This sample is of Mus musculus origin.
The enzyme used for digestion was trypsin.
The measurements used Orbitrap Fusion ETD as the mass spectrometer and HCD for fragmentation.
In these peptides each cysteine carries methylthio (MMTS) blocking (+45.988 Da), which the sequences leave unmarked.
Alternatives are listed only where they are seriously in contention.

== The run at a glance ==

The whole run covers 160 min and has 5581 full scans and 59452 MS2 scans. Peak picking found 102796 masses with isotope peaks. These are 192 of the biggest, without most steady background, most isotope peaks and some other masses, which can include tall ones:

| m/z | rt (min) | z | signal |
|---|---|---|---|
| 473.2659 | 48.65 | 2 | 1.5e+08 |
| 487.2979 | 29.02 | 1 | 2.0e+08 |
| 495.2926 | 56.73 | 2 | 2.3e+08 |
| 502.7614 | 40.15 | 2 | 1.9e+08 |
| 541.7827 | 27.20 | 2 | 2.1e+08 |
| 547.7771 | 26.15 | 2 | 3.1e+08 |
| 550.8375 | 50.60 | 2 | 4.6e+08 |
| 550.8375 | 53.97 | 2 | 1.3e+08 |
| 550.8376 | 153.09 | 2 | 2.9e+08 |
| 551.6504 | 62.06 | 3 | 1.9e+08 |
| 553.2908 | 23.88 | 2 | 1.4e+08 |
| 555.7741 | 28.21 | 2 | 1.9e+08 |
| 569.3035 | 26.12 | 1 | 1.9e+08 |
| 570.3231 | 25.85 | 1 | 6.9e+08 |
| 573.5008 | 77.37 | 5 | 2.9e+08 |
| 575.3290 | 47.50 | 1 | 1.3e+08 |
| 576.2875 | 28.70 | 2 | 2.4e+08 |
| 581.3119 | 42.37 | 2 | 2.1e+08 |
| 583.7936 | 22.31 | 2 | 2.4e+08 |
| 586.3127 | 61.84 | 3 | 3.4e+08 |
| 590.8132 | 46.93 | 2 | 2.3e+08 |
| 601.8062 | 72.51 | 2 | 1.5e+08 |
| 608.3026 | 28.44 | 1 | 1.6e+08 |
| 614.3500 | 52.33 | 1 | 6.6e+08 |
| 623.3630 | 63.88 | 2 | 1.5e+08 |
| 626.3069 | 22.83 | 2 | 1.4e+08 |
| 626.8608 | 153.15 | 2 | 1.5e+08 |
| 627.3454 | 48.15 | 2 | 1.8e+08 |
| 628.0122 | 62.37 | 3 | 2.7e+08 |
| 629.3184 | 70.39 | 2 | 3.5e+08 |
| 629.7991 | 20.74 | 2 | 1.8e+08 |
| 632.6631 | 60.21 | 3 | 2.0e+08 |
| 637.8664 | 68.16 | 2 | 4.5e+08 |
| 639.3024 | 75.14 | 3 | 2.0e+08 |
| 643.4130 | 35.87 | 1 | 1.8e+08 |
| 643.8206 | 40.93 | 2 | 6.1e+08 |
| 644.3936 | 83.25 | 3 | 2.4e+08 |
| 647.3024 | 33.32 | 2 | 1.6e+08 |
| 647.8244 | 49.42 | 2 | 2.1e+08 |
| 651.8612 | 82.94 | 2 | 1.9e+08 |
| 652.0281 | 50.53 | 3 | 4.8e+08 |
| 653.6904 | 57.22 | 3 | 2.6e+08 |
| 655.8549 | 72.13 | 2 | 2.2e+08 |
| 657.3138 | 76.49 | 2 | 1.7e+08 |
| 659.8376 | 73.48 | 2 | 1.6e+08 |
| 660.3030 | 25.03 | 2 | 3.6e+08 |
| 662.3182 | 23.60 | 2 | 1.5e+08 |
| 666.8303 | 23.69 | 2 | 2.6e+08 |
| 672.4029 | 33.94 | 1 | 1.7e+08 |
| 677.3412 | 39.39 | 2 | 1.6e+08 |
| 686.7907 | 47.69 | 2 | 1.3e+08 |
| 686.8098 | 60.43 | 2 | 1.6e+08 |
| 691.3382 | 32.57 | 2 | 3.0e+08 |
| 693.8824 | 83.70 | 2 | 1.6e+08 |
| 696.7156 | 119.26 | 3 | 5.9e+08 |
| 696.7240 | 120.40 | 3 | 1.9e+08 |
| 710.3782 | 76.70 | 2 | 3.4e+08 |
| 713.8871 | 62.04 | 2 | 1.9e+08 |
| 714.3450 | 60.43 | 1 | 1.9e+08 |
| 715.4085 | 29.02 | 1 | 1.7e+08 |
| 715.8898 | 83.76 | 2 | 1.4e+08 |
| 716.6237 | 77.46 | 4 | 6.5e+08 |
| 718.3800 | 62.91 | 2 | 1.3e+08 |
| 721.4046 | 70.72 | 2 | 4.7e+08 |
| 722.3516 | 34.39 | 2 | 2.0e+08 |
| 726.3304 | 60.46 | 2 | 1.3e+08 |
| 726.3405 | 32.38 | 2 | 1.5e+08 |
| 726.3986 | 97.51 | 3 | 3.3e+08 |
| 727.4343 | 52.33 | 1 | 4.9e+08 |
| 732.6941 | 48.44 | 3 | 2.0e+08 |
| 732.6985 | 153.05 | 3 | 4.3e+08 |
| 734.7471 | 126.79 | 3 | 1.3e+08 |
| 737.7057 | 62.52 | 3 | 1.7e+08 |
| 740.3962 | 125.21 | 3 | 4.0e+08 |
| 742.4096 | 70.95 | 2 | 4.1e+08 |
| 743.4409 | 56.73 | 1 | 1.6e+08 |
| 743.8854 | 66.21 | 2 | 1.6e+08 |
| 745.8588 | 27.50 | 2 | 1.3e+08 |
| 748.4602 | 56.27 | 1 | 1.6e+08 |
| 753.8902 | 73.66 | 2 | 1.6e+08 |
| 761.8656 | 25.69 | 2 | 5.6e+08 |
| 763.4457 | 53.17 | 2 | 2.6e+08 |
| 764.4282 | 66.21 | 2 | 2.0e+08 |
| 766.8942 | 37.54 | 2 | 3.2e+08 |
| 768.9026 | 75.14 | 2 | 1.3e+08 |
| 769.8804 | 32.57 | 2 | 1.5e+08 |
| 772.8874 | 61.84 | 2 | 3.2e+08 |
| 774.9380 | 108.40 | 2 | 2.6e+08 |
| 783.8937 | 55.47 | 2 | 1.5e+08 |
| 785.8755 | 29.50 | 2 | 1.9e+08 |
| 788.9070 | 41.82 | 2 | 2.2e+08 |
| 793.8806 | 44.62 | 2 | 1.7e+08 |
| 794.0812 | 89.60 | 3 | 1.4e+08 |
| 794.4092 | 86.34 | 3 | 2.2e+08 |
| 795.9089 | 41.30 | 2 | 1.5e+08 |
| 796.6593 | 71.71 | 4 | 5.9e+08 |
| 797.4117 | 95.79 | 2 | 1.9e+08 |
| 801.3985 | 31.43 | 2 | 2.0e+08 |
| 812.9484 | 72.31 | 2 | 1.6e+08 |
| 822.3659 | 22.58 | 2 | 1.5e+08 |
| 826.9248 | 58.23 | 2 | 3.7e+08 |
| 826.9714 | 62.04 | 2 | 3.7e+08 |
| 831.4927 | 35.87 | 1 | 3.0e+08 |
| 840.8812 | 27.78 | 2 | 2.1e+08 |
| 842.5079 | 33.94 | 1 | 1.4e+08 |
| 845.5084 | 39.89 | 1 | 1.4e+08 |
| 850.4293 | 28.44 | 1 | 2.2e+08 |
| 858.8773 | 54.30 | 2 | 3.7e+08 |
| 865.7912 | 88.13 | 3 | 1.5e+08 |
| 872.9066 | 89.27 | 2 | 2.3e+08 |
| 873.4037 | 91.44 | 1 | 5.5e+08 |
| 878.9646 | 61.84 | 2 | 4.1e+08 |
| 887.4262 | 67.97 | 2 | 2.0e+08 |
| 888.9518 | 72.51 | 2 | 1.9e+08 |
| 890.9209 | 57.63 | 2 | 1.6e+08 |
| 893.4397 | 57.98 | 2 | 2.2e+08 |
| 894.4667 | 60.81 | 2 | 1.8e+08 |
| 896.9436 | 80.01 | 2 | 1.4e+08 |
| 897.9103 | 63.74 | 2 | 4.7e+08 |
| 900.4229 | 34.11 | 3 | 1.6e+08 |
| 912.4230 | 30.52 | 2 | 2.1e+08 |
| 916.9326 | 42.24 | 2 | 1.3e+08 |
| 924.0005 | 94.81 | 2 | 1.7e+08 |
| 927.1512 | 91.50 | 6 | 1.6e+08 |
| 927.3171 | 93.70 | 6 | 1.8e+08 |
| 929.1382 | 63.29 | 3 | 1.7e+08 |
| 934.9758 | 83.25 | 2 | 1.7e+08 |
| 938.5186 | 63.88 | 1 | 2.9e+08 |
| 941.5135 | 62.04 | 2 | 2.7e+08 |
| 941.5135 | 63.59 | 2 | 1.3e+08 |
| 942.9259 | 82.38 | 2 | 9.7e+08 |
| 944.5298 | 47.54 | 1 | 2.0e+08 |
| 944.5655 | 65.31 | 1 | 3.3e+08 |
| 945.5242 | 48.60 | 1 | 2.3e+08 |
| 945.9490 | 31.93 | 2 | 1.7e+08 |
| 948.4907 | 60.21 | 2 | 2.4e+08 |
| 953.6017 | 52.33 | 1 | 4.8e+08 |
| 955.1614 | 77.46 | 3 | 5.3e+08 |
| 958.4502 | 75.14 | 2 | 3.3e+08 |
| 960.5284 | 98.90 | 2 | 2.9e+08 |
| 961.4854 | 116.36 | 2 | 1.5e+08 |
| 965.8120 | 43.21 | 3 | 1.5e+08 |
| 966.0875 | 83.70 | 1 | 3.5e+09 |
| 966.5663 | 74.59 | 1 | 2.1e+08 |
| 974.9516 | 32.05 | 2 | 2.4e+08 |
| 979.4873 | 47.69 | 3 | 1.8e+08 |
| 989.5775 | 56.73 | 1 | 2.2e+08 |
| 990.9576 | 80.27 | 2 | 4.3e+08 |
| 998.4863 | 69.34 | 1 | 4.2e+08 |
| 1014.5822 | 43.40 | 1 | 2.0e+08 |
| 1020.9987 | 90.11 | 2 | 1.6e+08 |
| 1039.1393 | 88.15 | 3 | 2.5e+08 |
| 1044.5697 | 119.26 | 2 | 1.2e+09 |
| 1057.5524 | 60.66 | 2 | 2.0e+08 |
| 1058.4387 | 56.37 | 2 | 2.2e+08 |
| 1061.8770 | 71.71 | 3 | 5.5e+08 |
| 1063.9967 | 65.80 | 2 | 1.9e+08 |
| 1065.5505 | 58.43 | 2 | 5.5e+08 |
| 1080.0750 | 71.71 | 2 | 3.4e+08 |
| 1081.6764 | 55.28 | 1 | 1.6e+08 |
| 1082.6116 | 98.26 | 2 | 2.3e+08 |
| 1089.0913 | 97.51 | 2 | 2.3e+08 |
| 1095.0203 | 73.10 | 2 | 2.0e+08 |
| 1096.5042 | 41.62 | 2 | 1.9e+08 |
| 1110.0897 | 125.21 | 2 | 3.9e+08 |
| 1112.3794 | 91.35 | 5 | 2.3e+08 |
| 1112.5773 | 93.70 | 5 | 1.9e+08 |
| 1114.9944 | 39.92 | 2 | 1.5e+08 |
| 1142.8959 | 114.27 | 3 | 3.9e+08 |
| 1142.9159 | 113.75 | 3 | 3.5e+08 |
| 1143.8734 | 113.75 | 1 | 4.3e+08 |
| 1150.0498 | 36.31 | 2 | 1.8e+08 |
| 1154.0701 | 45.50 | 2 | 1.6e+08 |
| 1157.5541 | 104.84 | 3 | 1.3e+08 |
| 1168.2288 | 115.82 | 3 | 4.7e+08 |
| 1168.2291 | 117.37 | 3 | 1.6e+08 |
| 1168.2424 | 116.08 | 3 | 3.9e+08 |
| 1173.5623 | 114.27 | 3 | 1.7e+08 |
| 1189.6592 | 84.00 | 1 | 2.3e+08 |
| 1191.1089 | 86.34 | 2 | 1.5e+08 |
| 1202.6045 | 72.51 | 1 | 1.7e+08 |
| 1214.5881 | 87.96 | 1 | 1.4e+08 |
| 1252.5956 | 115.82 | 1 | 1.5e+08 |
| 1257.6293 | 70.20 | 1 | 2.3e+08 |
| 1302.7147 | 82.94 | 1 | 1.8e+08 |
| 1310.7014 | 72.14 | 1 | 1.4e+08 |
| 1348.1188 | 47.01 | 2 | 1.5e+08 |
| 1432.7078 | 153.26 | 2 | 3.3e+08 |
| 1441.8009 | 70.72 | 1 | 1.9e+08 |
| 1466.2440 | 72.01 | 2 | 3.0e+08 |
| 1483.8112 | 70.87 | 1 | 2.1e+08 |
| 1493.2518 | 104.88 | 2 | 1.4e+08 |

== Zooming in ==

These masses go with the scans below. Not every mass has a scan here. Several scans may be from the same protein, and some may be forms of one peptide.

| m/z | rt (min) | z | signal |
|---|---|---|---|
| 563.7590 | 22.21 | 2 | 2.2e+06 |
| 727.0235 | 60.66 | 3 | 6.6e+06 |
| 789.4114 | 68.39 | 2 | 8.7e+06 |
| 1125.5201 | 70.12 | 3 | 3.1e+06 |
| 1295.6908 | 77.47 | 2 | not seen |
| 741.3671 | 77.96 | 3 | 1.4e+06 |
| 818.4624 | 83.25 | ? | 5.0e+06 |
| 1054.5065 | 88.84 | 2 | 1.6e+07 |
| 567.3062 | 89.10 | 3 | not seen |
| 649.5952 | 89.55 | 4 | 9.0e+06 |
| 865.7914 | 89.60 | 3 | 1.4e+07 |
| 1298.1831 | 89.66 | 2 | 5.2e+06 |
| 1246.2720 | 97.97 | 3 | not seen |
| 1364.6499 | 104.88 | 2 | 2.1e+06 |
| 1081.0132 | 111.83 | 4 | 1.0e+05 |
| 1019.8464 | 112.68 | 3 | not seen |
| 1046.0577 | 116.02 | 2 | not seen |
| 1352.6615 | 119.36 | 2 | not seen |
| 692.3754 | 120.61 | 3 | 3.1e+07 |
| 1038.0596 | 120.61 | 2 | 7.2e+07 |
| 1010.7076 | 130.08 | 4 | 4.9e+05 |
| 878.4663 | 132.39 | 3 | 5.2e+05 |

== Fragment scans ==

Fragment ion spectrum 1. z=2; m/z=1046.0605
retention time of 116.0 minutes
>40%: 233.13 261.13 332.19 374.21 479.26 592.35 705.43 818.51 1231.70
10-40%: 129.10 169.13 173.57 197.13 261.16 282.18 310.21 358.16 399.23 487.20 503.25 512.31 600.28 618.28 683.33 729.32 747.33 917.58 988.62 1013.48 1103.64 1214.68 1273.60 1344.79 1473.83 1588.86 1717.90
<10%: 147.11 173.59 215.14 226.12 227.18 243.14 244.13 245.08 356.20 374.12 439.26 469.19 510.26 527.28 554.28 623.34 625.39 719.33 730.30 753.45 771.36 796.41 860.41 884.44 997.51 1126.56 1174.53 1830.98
Peak labels:
129.10: y1-H2O
147.11: y1
197.13: b2-CH4SO
215.14: internal-LE-CO
227.18: internal-LL
233.13: a2
243.14: internal-LE
244.13: y2-NH3
245.08: internal-ED
261.13: b2
261.16: y2
310.21: b3-CH4SO
332.19: y3
356.20: b3-H2O
358.16: internal-LED
374.12: internal-EDE
374.21: b3
399.23: internal-DAVL
439.26: b4-CH4SO
479.26: y4
487.20: internal-LEDE
503.25: b4
554.28: b5-CH4SO
592.35: y5
618.28: b5
683.33: b6-CH4SO
705.43: y6
719.33: a6
729.32: b6-H2O
747.33: b6
796.41: b7-CH4SO
818.51: y7
860.41: b7
917.58: y8
988.62: y9
1103.64: y10
1174.53: b10
1214.68: y11-NH3
1231.70: y11
1273.60: b11
1344.79: y12
1473.83: y13
1588.86: y14
1717.90: y15
ID: M(ox)LLEDELQDAVLLLFANK
Confidence: firm, 99%

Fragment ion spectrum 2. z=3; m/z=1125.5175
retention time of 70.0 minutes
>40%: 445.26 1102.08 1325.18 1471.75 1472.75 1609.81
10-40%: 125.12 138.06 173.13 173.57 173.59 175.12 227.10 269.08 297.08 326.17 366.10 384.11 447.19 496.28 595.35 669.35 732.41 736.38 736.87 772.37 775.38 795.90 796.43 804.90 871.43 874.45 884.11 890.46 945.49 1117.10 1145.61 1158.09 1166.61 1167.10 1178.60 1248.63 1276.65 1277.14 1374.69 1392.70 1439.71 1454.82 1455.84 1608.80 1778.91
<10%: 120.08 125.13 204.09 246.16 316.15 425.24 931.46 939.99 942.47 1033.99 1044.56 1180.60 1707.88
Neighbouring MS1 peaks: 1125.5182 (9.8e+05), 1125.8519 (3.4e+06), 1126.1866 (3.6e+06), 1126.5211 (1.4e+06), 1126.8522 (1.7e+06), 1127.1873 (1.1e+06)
Peak labels:
120.08: immonium F
175.12: y1
269.08: a2
297.08: b2
316.15: internal-SID
326.17: internal-PEV
366.10: b3-H2O
384.11: b3
425.24: internal-PEVV
445.26: y4
447.19: internal-PGYE
496.28: internal-PEVVA
595.35: internal-PEVVAV
736.38: y16++
775.38: y8
795.90: y17-H2O++
804.90: y17++
874.45: y9
945.49: y10
1044.56: y11
1102.08: y23++
1145.61: y12
1158.09: y24-NH3++
1166.61: y24++
1167.10: y24++ isotope
1276.65: y26++
1277.14: y26++ isotope
1325.18: y27++
1374.69: y15
1439.71: y29++
1471.75: y16
1472.75: y16 isotope
1608.80: y17
1609.81: y17 isotope
1707.88: y18
1778.91: y19
ID: CFSIDNPGYEPEVVAVHPGGDTVAVGGTDGNVR
Confidence: good, 90%

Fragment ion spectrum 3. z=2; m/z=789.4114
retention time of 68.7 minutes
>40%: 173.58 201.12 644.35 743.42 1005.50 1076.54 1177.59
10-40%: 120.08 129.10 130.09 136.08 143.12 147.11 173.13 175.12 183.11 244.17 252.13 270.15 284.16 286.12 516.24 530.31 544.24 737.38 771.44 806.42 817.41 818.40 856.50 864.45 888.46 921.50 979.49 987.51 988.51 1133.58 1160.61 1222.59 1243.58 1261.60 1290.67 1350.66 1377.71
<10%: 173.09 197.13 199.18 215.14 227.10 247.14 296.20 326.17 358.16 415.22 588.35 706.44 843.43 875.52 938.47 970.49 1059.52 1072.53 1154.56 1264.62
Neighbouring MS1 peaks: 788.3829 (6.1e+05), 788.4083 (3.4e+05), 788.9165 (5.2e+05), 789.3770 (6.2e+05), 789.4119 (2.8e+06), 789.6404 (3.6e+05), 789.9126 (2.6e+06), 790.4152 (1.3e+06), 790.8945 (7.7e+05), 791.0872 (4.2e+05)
Peak labels:
173.09: internal-TA
173.13: a2
175.12: y1
183.11: b2-H2O
197.13: internal-LT-H2O
201.12: b2
215.14: internal-LT
270.15: b3-H2O
530.31: y4
644.35: y5
743.42: y6
817.41: b8-H2O
856.50: y7
1005.50: y8
1059.52: y9-NH3
1076.54: y9
1177.59: y10
1290.67: y11
1377.71: y12
ID: VTSLTACLVNQNLR
Confidence: firm, 99%

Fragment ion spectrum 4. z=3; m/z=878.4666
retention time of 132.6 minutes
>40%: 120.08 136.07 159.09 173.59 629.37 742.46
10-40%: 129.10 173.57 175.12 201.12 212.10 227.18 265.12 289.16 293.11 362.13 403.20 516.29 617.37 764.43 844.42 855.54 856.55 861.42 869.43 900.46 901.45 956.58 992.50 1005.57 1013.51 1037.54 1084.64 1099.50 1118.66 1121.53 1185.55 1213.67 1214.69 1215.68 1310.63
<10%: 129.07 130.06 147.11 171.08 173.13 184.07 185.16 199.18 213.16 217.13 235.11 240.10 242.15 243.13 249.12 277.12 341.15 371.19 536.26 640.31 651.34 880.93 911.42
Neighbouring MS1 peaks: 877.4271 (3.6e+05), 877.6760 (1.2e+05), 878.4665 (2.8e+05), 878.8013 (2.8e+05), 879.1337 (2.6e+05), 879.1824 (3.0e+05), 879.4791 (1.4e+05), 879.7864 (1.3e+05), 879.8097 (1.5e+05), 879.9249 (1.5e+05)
Peak labels:
136.07: immonium Y
159.09: immonium W
173.13: internal-SL-CO
175.12: y1
199.18: internal-LL-CO
201.12: internal-SL
227.18: internal-LL
243.13: internal-LE
265.12: a2
289.16: y2
293.11: b2
362.13: b3-H2O
371.19: internal-IEQ
403.20: y3
516.29: y4
629.37: y5
742.46: y6
855.54: y7
956.58: y8
1084.64: y9
1121.53: b10
ID: YESLASDLLEWIEQTIIILNNR
Confidence: firm, 99%

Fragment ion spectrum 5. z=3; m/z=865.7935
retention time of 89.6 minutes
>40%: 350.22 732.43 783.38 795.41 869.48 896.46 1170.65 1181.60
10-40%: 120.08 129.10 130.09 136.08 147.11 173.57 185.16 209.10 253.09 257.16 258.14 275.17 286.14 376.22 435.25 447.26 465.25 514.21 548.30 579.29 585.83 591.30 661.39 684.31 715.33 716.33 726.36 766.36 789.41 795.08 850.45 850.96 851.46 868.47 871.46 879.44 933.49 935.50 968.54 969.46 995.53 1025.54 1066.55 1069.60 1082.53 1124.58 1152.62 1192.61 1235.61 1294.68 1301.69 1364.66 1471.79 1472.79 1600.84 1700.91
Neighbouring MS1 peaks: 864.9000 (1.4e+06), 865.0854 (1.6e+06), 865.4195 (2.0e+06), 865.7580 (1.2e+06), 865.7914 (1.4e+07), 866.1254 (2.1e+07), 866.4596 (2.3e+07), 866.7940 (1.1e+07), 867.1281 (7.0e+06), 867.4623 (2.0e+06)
Peak labels:
120.08: immonium F
129.10: y1-H2O
130.09: y1-NH3
147.11: y1
185.16: a2
209.10: internal-HA
253.09: internal-HD
257.16: y2-H2O
258.14: y2-NH3
275.17: y2
286.14: internal-VEG
350.22: b3
376.22: y3
435.25: y8++
447.26: y4
465.25: b4
514.21: internal-HDNF
548.30: y5
579.29: b5
585.83: y11++
591.30: b11++
661.39: y6
726.36: b6
732.43: y7
783.38: b7
795.08: y22+++
795.41: y22+++ isotope
850.45: y16++
850.96: y16++ isotope
851.46: y16++ 2nd isotope
868.47: a8
869.48: y8
879.44: b8-NH3
896.46: b8
935.50: y18++
995.53: b9
1066.55: b20-NH3++
1069.60: y10
1124.58: b10
1170.65: y11
1181.60: b11
1294.68: b12
1301.69: y12
1471.79: y14
1472.79: y14 isotope
1600.84: y15
ID: VIHDNFGIVEGLMTTVHAITATQK
Confidence: firm, 99%

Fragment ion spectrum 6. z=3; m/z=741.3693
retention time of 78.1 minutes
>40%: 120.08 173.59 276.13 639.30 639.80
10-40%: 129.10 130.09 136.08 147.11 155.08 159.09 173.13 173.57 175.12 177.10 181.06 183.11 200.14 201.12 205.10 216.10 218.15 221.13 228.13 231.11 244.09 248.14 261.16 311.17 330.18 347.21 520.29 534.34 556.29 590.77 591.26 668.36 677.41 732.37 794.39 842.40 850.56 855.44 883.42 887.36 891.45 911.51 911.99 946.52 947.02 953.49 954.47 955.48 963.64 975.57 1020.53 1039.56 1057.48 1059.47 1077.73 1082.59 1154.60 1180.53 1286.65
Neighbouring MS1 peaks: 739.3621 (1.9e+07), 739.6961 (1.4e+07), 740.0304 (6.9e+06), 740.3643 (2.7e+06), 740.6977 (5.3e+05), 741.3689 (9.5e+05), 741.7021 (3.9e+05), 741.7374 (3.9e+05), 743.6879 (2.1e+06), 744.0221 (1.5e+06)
Peak labels:
120.08: immonium F
129.10: y1-H2O
130.09: y1-NH3
147.11: y1
159.09: immonium W
177.10: a2
205.10: b2
228.13: internal-GAV
248.14: a3
261.16: y2
276.13: b3
556.29: y5
842.40: y16-NH3++
855.44: y8
1286.65: y13
ID: FGAVFLWDTGSSVGEITGHNK
Confidence: fair, 75%

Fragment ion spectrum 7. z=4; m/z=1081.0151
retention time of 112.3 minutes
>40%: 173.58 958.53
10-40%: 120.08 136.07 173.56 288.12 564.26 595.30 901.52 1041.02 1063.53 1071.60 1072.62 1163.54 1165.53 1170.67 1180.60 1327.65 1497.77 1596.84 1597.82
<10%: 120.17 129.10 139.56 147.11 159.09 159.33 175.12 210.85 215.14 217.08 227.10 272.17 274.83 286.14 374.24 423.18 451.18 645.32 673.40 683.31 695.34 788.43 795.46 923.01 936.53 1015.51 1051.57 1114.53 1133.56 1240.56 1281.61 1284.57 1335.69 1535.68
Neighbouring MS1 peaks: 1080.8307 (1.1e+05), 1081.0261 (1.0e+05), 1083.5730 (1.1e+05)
Peak labels: none
ID: no confident match

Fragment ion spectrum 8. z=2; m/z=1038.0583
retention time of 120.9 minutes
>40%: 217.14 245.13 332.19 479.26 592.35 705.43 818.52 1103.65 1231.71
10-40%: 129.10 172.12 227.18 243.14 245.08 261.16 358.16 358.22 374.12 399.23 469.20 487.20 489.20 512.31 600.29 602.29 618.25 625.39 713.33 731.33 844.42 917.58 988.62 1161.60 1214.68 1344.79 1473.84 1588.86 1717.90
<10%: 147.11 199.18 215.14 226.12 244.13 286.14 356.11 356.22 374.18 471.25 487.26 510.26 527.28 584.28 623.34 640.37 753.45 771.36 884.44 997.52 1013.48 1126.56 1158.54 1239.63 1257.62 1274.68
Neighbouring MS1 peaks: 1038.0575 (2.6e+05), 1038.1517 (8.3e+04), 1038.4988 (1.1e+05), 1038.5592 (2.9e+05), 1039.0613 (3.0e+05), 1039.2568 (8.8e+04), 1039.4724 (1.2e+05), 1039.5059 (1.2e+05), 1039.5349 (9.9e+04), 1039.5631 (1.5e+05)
Against scan 1, this peptide measures about 16.00 Da lighter. Recurring here: that scan's y8, y9, y10, y11, y12, y13, y14 and y15. Shifted by that mass: scan 1's b3 to 358.22, b5 to 602.29, b6 to 731.33, b7 to 844.42, b10 to 1158.54.
Peak labels:
129.10: y1-H2O
147.11: y1
199.18: internal-LL-CO
215.14: internal-LE-CO
217.14: a2
227.18: internal-LL
243.14: internal-LE
244.13: y2-NH3
245.08: internal-ED
245.13: b2
261.16: y2
286.14: internal-DAV
332.19: y3
356.11: internal-EDE-H2O
356.22: internal-LLE
358.16: internal-LED
358.22: b3
374.12: internal-EDE
399.23: internal-DAVL
471.25: internal-LLED
479.26: y4
487.20: internal-LEDE
487.26: b4
584.28: b5-H2O
592.35: y5
602.29: b5
705.43: y6
731.33: b6
818.52: y7
844.42: b7
917.58: y8
988.62: y9
1103.65: y10
1158.54: b10
1214.68: y11-NH3
1231.71: y11
1257.62: b11
1344.79: y12
1473.84: y13
1588.86: y14
1717.90: y15
ID: MLLEDELQDAVLLLFANK
Confidence: firm, 99%

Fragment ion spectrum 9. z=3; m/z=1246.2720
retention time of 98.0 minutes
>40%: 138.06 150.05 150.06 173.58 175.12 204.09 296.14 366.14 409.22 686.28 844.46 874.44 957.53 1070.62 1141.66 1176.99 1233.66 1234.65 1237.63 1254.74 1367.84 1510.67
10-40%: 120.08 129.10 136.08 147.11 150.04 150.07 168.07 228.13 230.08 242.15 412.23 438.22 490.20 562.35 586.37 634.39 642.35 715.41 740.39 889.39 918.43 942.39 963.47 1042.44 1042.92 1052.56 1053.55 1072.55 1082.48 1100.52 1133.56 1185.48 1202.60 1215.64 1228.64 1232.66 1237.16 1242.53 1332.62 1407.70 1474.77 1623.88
Peak labels:
175.12: y1
296.14: b3
409.22: b4
586.37: y5
686.28: b6
715.41: y6
844.46: y7
942.39: b17++
957.53: y8
1042.44: b19++
1070.62: y9
1082.48: b10
1141.66: y10
1176.99: b22-NH3++
1185.48: b22++
1254.74: y11
1332.62: b12
1367.84: y12
ID: SAHLCQPEGIHICDGTEAENTAILALLEEQGLIR
Confidence: good, 90%

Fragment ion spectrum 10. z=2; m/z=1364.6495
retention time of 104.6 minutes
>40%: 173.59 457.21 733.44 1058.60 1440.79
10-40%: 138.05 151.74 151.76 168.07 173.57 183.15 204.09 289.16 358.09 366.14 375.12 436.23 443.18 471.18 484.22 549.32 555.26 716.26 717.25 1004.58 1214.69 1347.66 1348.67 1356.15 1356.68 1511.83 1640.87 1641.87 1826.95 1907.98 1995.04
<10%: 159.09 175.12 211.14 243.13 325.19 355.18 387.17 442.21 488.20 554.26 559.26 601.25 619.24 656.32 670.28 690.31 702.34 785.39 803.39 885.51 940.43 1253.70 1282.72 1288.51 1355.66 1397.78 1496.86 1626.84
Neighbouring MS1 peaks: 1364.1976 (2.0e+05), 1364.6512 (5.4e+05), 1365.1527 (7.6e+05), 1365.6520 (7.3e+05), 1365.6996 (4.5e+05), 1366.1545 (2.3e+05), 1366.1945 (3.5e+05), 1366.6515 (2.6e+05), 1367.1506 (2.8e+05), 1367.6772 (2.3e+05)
Peak labels:
159.09: immonium W
175.12: y1
183.15: internal-PI-CO
211.14: internal-PI
289.16: y3
355.18: internal-PAW
358.09: b3-NH3
375.12: b3
387.17: internal-AWE
436.23: y4
457.21: internal-PIMD
471.18: b4-NH3
484.22: internal-PAWE
488.20: b4
549.32: y5
555.26: internal-PAWEA
619.24: b5
716.26: b6-H2O
717.25: b6-NH3
733.44: y7
1058.60: y10
1214.69: y12
1288.51: b11
1355.66: p-H2O++
1356.15: p-NH3++
1440.79: y14
1511.83: y15
1640.87: y16
1641.87: y16 isotope
1826.95: y17
1995.04: y19
ID: QCPIMDPAWEAPEGVPIDAIIFGGR
Confidence: firm, 99%

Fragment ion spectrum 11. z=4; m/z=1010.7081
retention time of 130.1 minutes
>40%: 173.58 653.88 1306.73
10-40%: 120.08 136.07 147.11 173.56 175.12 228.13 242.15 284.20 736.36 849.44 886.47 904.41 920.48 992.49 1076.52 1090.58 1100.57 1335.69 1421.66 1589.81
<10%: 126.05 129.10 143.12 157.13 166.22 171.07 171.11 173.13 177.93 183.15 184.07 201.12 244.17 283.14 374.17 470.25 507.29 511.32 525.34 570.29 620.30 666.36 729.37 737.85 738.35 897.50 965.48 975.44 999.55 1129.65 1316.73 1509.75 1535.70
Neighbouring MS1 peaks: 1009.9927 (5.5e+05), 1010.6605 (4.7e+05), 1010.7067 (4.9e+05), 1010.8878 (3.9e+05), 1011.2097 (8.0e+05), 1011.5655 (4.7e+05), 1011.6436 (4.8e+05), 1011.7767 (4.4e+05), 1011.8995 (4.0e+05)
Peak labels:
120.08: immonium F
129.10: y1-H2O
136.07: immonium Y
143.12: a2
147.11: y1
171.11: b2
242.15: internal-AGI
284.20: b3
507.29: y4
736.36: y6
849.44: y7
920.48: y8
1076.52: b10
1090.58: y10
ID: GILGYTEDQVVSCDFNSNSHSSTFDAGAGIALNDNFVK isolated at M+1
Confidence: tentative, 55%

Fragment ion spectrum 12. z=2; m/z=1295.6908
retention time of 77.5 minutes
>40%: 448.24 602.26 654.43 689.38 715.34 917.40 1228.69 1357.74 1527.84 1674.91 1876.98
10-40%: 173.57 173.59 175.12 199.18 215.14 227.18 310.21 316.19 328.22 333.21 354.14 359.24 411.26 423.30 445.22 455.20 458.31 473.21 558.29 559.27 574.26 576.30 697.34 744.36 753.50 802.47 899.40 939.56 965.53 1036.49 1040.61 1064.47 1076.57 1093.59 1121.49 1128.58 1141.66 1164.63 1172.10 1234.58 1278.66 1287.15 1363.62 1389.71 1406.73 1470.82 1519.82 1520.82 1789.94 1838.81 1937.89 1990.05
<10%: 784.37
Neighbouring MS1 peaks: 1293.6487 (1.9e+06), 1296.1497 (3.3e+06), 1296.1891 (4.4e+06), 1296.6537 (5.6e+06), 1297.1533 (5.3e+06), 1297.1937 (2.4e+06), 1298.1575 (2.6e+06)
Peak labels: none
ID: none found
A peptide near this m/z would explain some peaks: TFSHELSDFGLESTTGEVPVVAIR/2 at m/z 1296.15, with y1 175.12, y3 359.24, y4 458.31, b4 473.21, b5 602.26, y6 654.43, b6 715.34, y7 753.50, b8 917.40, y9 939.56, y10 1040.61, b9 1064.47, b10 1121.49, y11 1141.66, y12 1228.69, b11 1234.58, y13 1357.74, b12 1363.62, y14 1470.82, y15 1527.84, y16 1674.91, y17 1789.94, b17 1838.81, y18 1876.98, b18 1937.89, y19 1990.05

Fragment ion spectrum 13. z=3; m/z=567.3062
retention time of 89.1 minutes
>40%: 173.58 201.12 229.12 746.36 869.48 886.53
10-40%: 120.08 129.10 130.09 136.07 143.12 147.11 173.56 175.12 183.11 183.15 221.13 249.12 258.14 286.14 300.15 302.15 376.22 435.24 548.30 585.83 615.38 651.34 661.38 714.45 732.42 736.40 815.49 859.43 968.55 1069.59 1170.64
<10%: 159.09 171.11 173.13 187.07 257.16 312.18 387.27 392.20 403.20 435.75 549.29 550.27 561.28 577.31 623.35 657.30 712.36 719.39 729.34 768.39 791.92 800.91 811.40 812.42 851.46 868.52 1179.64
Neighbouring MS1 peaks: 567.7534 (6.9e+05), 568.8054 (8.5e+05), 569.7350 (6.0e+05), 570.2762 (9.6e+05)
Compared with scan 5, the neutral mass is about 895.46 Da lighter. Recurring here: that scan's y5, y6, y7, y8, y8++, y10, y11 and y11++. Moved by the same mass: scan 5's b10 to 229.12 (b2 here), b11 to 286.14 (b3 here).
Peak labels:
129.10: y1-H2O
130.09: y1-NH3
143.12: internal-GL-CO
147.11: y1
171.11: internal-GL
187.07: internal-EG
201.12: a2
229.12: b2
257.16: y2-H2O
258.14: a3
286.14: b3
300.15: internal-EGL
302.15: internal-GLM
376.22: y3
403.20: internal-GLMT
435.24: y8++
548.30: y5
577.31: y11-NH3++
585.83: y11++
651.34: y12++
661.38: y6
732.42: y7
736.40: y14++
768.39: b15-H2O++
791.92: y15-H2O++
800.91: y15++
869.48: y8
968.55: y9
1069.59: y10
1170.64: y11
ID: VEGLMTTVHAITATQK
Confidence: firm, 99%

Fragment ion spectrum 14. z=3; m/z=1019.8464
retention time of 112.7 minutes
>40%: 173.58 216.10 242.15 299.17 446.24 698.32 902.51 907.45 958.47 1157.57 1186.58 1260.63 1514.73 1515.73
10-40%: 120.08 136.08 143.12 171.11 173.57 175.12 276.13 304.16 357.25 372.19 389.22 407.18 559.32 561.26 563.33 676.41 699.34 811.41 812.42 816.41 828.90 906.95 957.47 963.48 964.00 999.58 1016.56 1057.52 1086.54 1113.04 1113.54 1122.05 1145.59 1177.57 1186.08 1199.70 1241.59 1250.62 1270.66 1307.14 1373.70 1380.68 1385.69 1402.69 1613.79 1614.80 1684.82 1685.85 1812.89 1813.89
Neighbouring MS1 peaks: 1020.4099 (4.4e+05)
Peak labels:
120.08: immonium F
143.12: a2
171.11: b2
175.12: y1
242.15: internal-IQ
276.13: internal-QF
299.17: b3
304.16: y2
389.22: internal-IQF
446.24: b4
559.32: b5
561.26: y4
698.32: y5
811.41: y6
906.95: y16++
907.45: y16++ isotope
958.47: y7
963.48: y17++
1057.52: y19++
1086.54: y8
1113.04: y20-NH3++
1113.54: y20-NH3++ isotope
1157.57: y9
1177.57: y21-NH3++
1186.08: y21++
1186.58: y21++ isotope
1241.59: y22-NH3++
1270.66: y10
1373.70: b13
1385.69: y11
1514.73: y12
1515.73: y12 isotope
1613.79: y13
1614.80: y13 isotope
1684.82: y14
1812.89: y16
1813.89: y16 isotope
ID: GIQFLQEQGMLGAAVEDIAQFLHQEER
Confidence: good, 90%

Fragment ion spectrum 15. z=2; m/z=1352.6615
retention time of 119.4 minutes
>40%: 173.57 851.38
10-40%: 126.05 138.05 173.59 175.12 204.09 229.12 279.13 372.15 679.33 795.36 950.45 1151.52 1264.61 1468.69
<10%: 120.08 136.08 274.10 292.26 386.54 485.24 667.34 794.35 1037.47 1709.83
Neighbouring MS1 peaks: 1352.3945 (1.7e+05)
Peak labels:
120.08: immonium F
136.08: immonium Y
229.12: internal-DL
372.15: b4
485.24: b5
679.33: y6
794.35: y7
795.36: b7
851.38: y8
950.45: y9
1037.47: y10
1151.52: y11
1264.61: y12
1468.69: y14
1709.83: y16
ID: NAADLYFSLLQGFINSVGDSTQESK
Confidence: firm, 99%

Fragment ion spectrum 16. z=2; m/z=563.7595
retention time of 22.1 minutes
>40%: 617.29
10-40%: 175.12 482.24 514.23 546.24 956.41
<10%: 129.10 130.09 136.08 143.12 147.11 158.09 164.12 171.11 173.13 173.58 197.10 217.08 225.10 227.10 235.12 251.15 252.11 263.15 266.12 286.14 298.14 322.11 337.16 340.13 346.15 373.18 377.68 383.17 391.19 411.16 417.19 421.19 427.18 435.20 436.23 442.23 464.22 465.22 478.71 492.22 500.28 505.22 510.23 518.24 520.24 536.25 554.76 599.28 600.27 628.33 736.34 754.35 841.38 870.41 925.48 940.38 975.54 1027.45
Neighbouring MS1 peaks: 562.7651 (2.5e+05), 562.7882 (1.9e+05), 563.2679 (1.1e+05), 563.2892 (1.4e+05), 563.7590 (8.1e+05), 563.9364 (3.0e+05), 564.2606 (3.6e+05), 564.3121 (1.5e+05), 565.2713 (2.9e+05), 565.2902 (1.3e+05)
Peak labels:
143.12: a2
158.09: y1-NH3
171.11: b2
175.12: y1
197.10: internal-SH-CO
217.08: internal-ES
225.10: internal-SH
227.10: internal-PE
235.12: internal-HP
286.14: b3
322.11: internal-DSH-H2O
340.13: internal-DSH
373.18: b4
377.68: y6++
391.19: y3
411.16: internal-ADSH
421.19: y7++
478.71: y8++
482.24: a5
492.22: b5-H2O
505.22: y9-H2O++
510.23: b5
514.23: y9++
520.24: y4
554.76: p-H2O++
599.28: y5-H2O
617.29: y5
754.35: y6
841.38: y7
956.41: y8
1027.45: y9
ID: VADSHPESER
Confidence: firm, 99%

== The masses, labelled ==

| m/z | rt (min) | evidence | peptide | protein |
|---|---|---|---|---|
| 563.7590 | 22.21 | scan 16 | VADSHPESER | Sptbn1 |
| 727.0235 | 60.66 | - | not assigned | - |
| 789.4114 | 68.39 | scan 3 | VTSLTACLVNQNLR | Thy1 |
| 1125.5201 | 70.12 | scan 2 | CFSIDNPGYEPEVVAVHPGGDTVAVGGTDGNVR | Wdr1 |
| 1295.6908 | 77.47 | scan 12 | not assigned | - |
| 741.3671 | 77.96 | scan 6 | FGAVFLWDTGSSVGEITGHNK (uncertain) | Wdr1, if the peptide is right |
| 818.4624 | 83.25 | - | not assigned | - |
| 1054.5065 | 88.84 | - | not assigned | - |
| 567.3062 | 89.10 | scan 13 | VEGLMTTVHAITATQK | Gapdh |
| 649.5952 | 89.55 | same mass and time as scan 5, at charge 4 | VIHDNFGIVEGLMTTVHAITATQK | Gapdh |
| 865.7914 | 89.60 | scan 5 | VIHDNFGIVEGLMTTVHAITATQK | Gapdh |
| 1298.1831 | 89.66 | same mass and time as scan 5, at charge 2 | VIHDNFGIVEGLMTTVHAITATQK | Gapdh |
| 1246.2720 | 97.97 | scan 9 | SAHLCQPEGIHICDGTEAENTAILALLEEQGLIR | Pck2 |
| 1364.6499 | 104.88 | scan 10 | QCPIMDPAWEAPEGVPIDAIIFGGR | Pck2 |
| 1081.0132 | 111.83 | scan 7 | not assigned | - |
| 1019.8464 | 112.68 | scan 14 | GIQFLQEQGMLGAAVEDIAQFLHQEER | Arfgef2 |
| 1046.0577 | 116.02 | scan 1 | M(ox)LLEDELQDAVLLLFANK | Arf4 |
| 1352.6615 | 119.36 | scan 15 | NAADLYFSLLQGFINSVGDSTQESK | Brox |
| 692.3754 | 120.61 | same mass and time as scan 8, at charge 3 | MLLEDELQDAVLLLFANK | Arf4 |
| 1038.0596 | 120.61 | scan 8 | MLLEDELQDAVLLLFANK | Arf4 |
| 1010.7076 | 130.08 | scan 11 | GILGYTEDQVVSCDFNSNSHSSTFDAGAGIALNDNFVK isolated at M+1 (uncertain) | Gapdh, if the peptide is right |
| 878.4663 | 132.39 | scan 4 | YESLASDLLEWIEQTIIILNNR | Sptbn1 |

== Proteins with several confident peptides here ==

- Scans 4 and 16: 2 peptides of Spectrin beta chain, non-erythrocytic 1 (Sptbn1, Q62261). These scans cover residues 307-328 and 1659-1668 of its 2363 residues.
- Scans 5 and 13: 2 peptides of Glyceraldehyde-3-phosphate dehydrogenase (Gapdh, P16858). These scans cover residues 161-184 of its 333 residues. Scan 11 may belong here too.
- Scans 9 and 10: 2 peptides of Phosphoenolpyruvate carboxykinase [GTP], mitochondrial (Pck2, Q8BH04). These scans cover residues 51-84 and 430-454 of its 640 residues.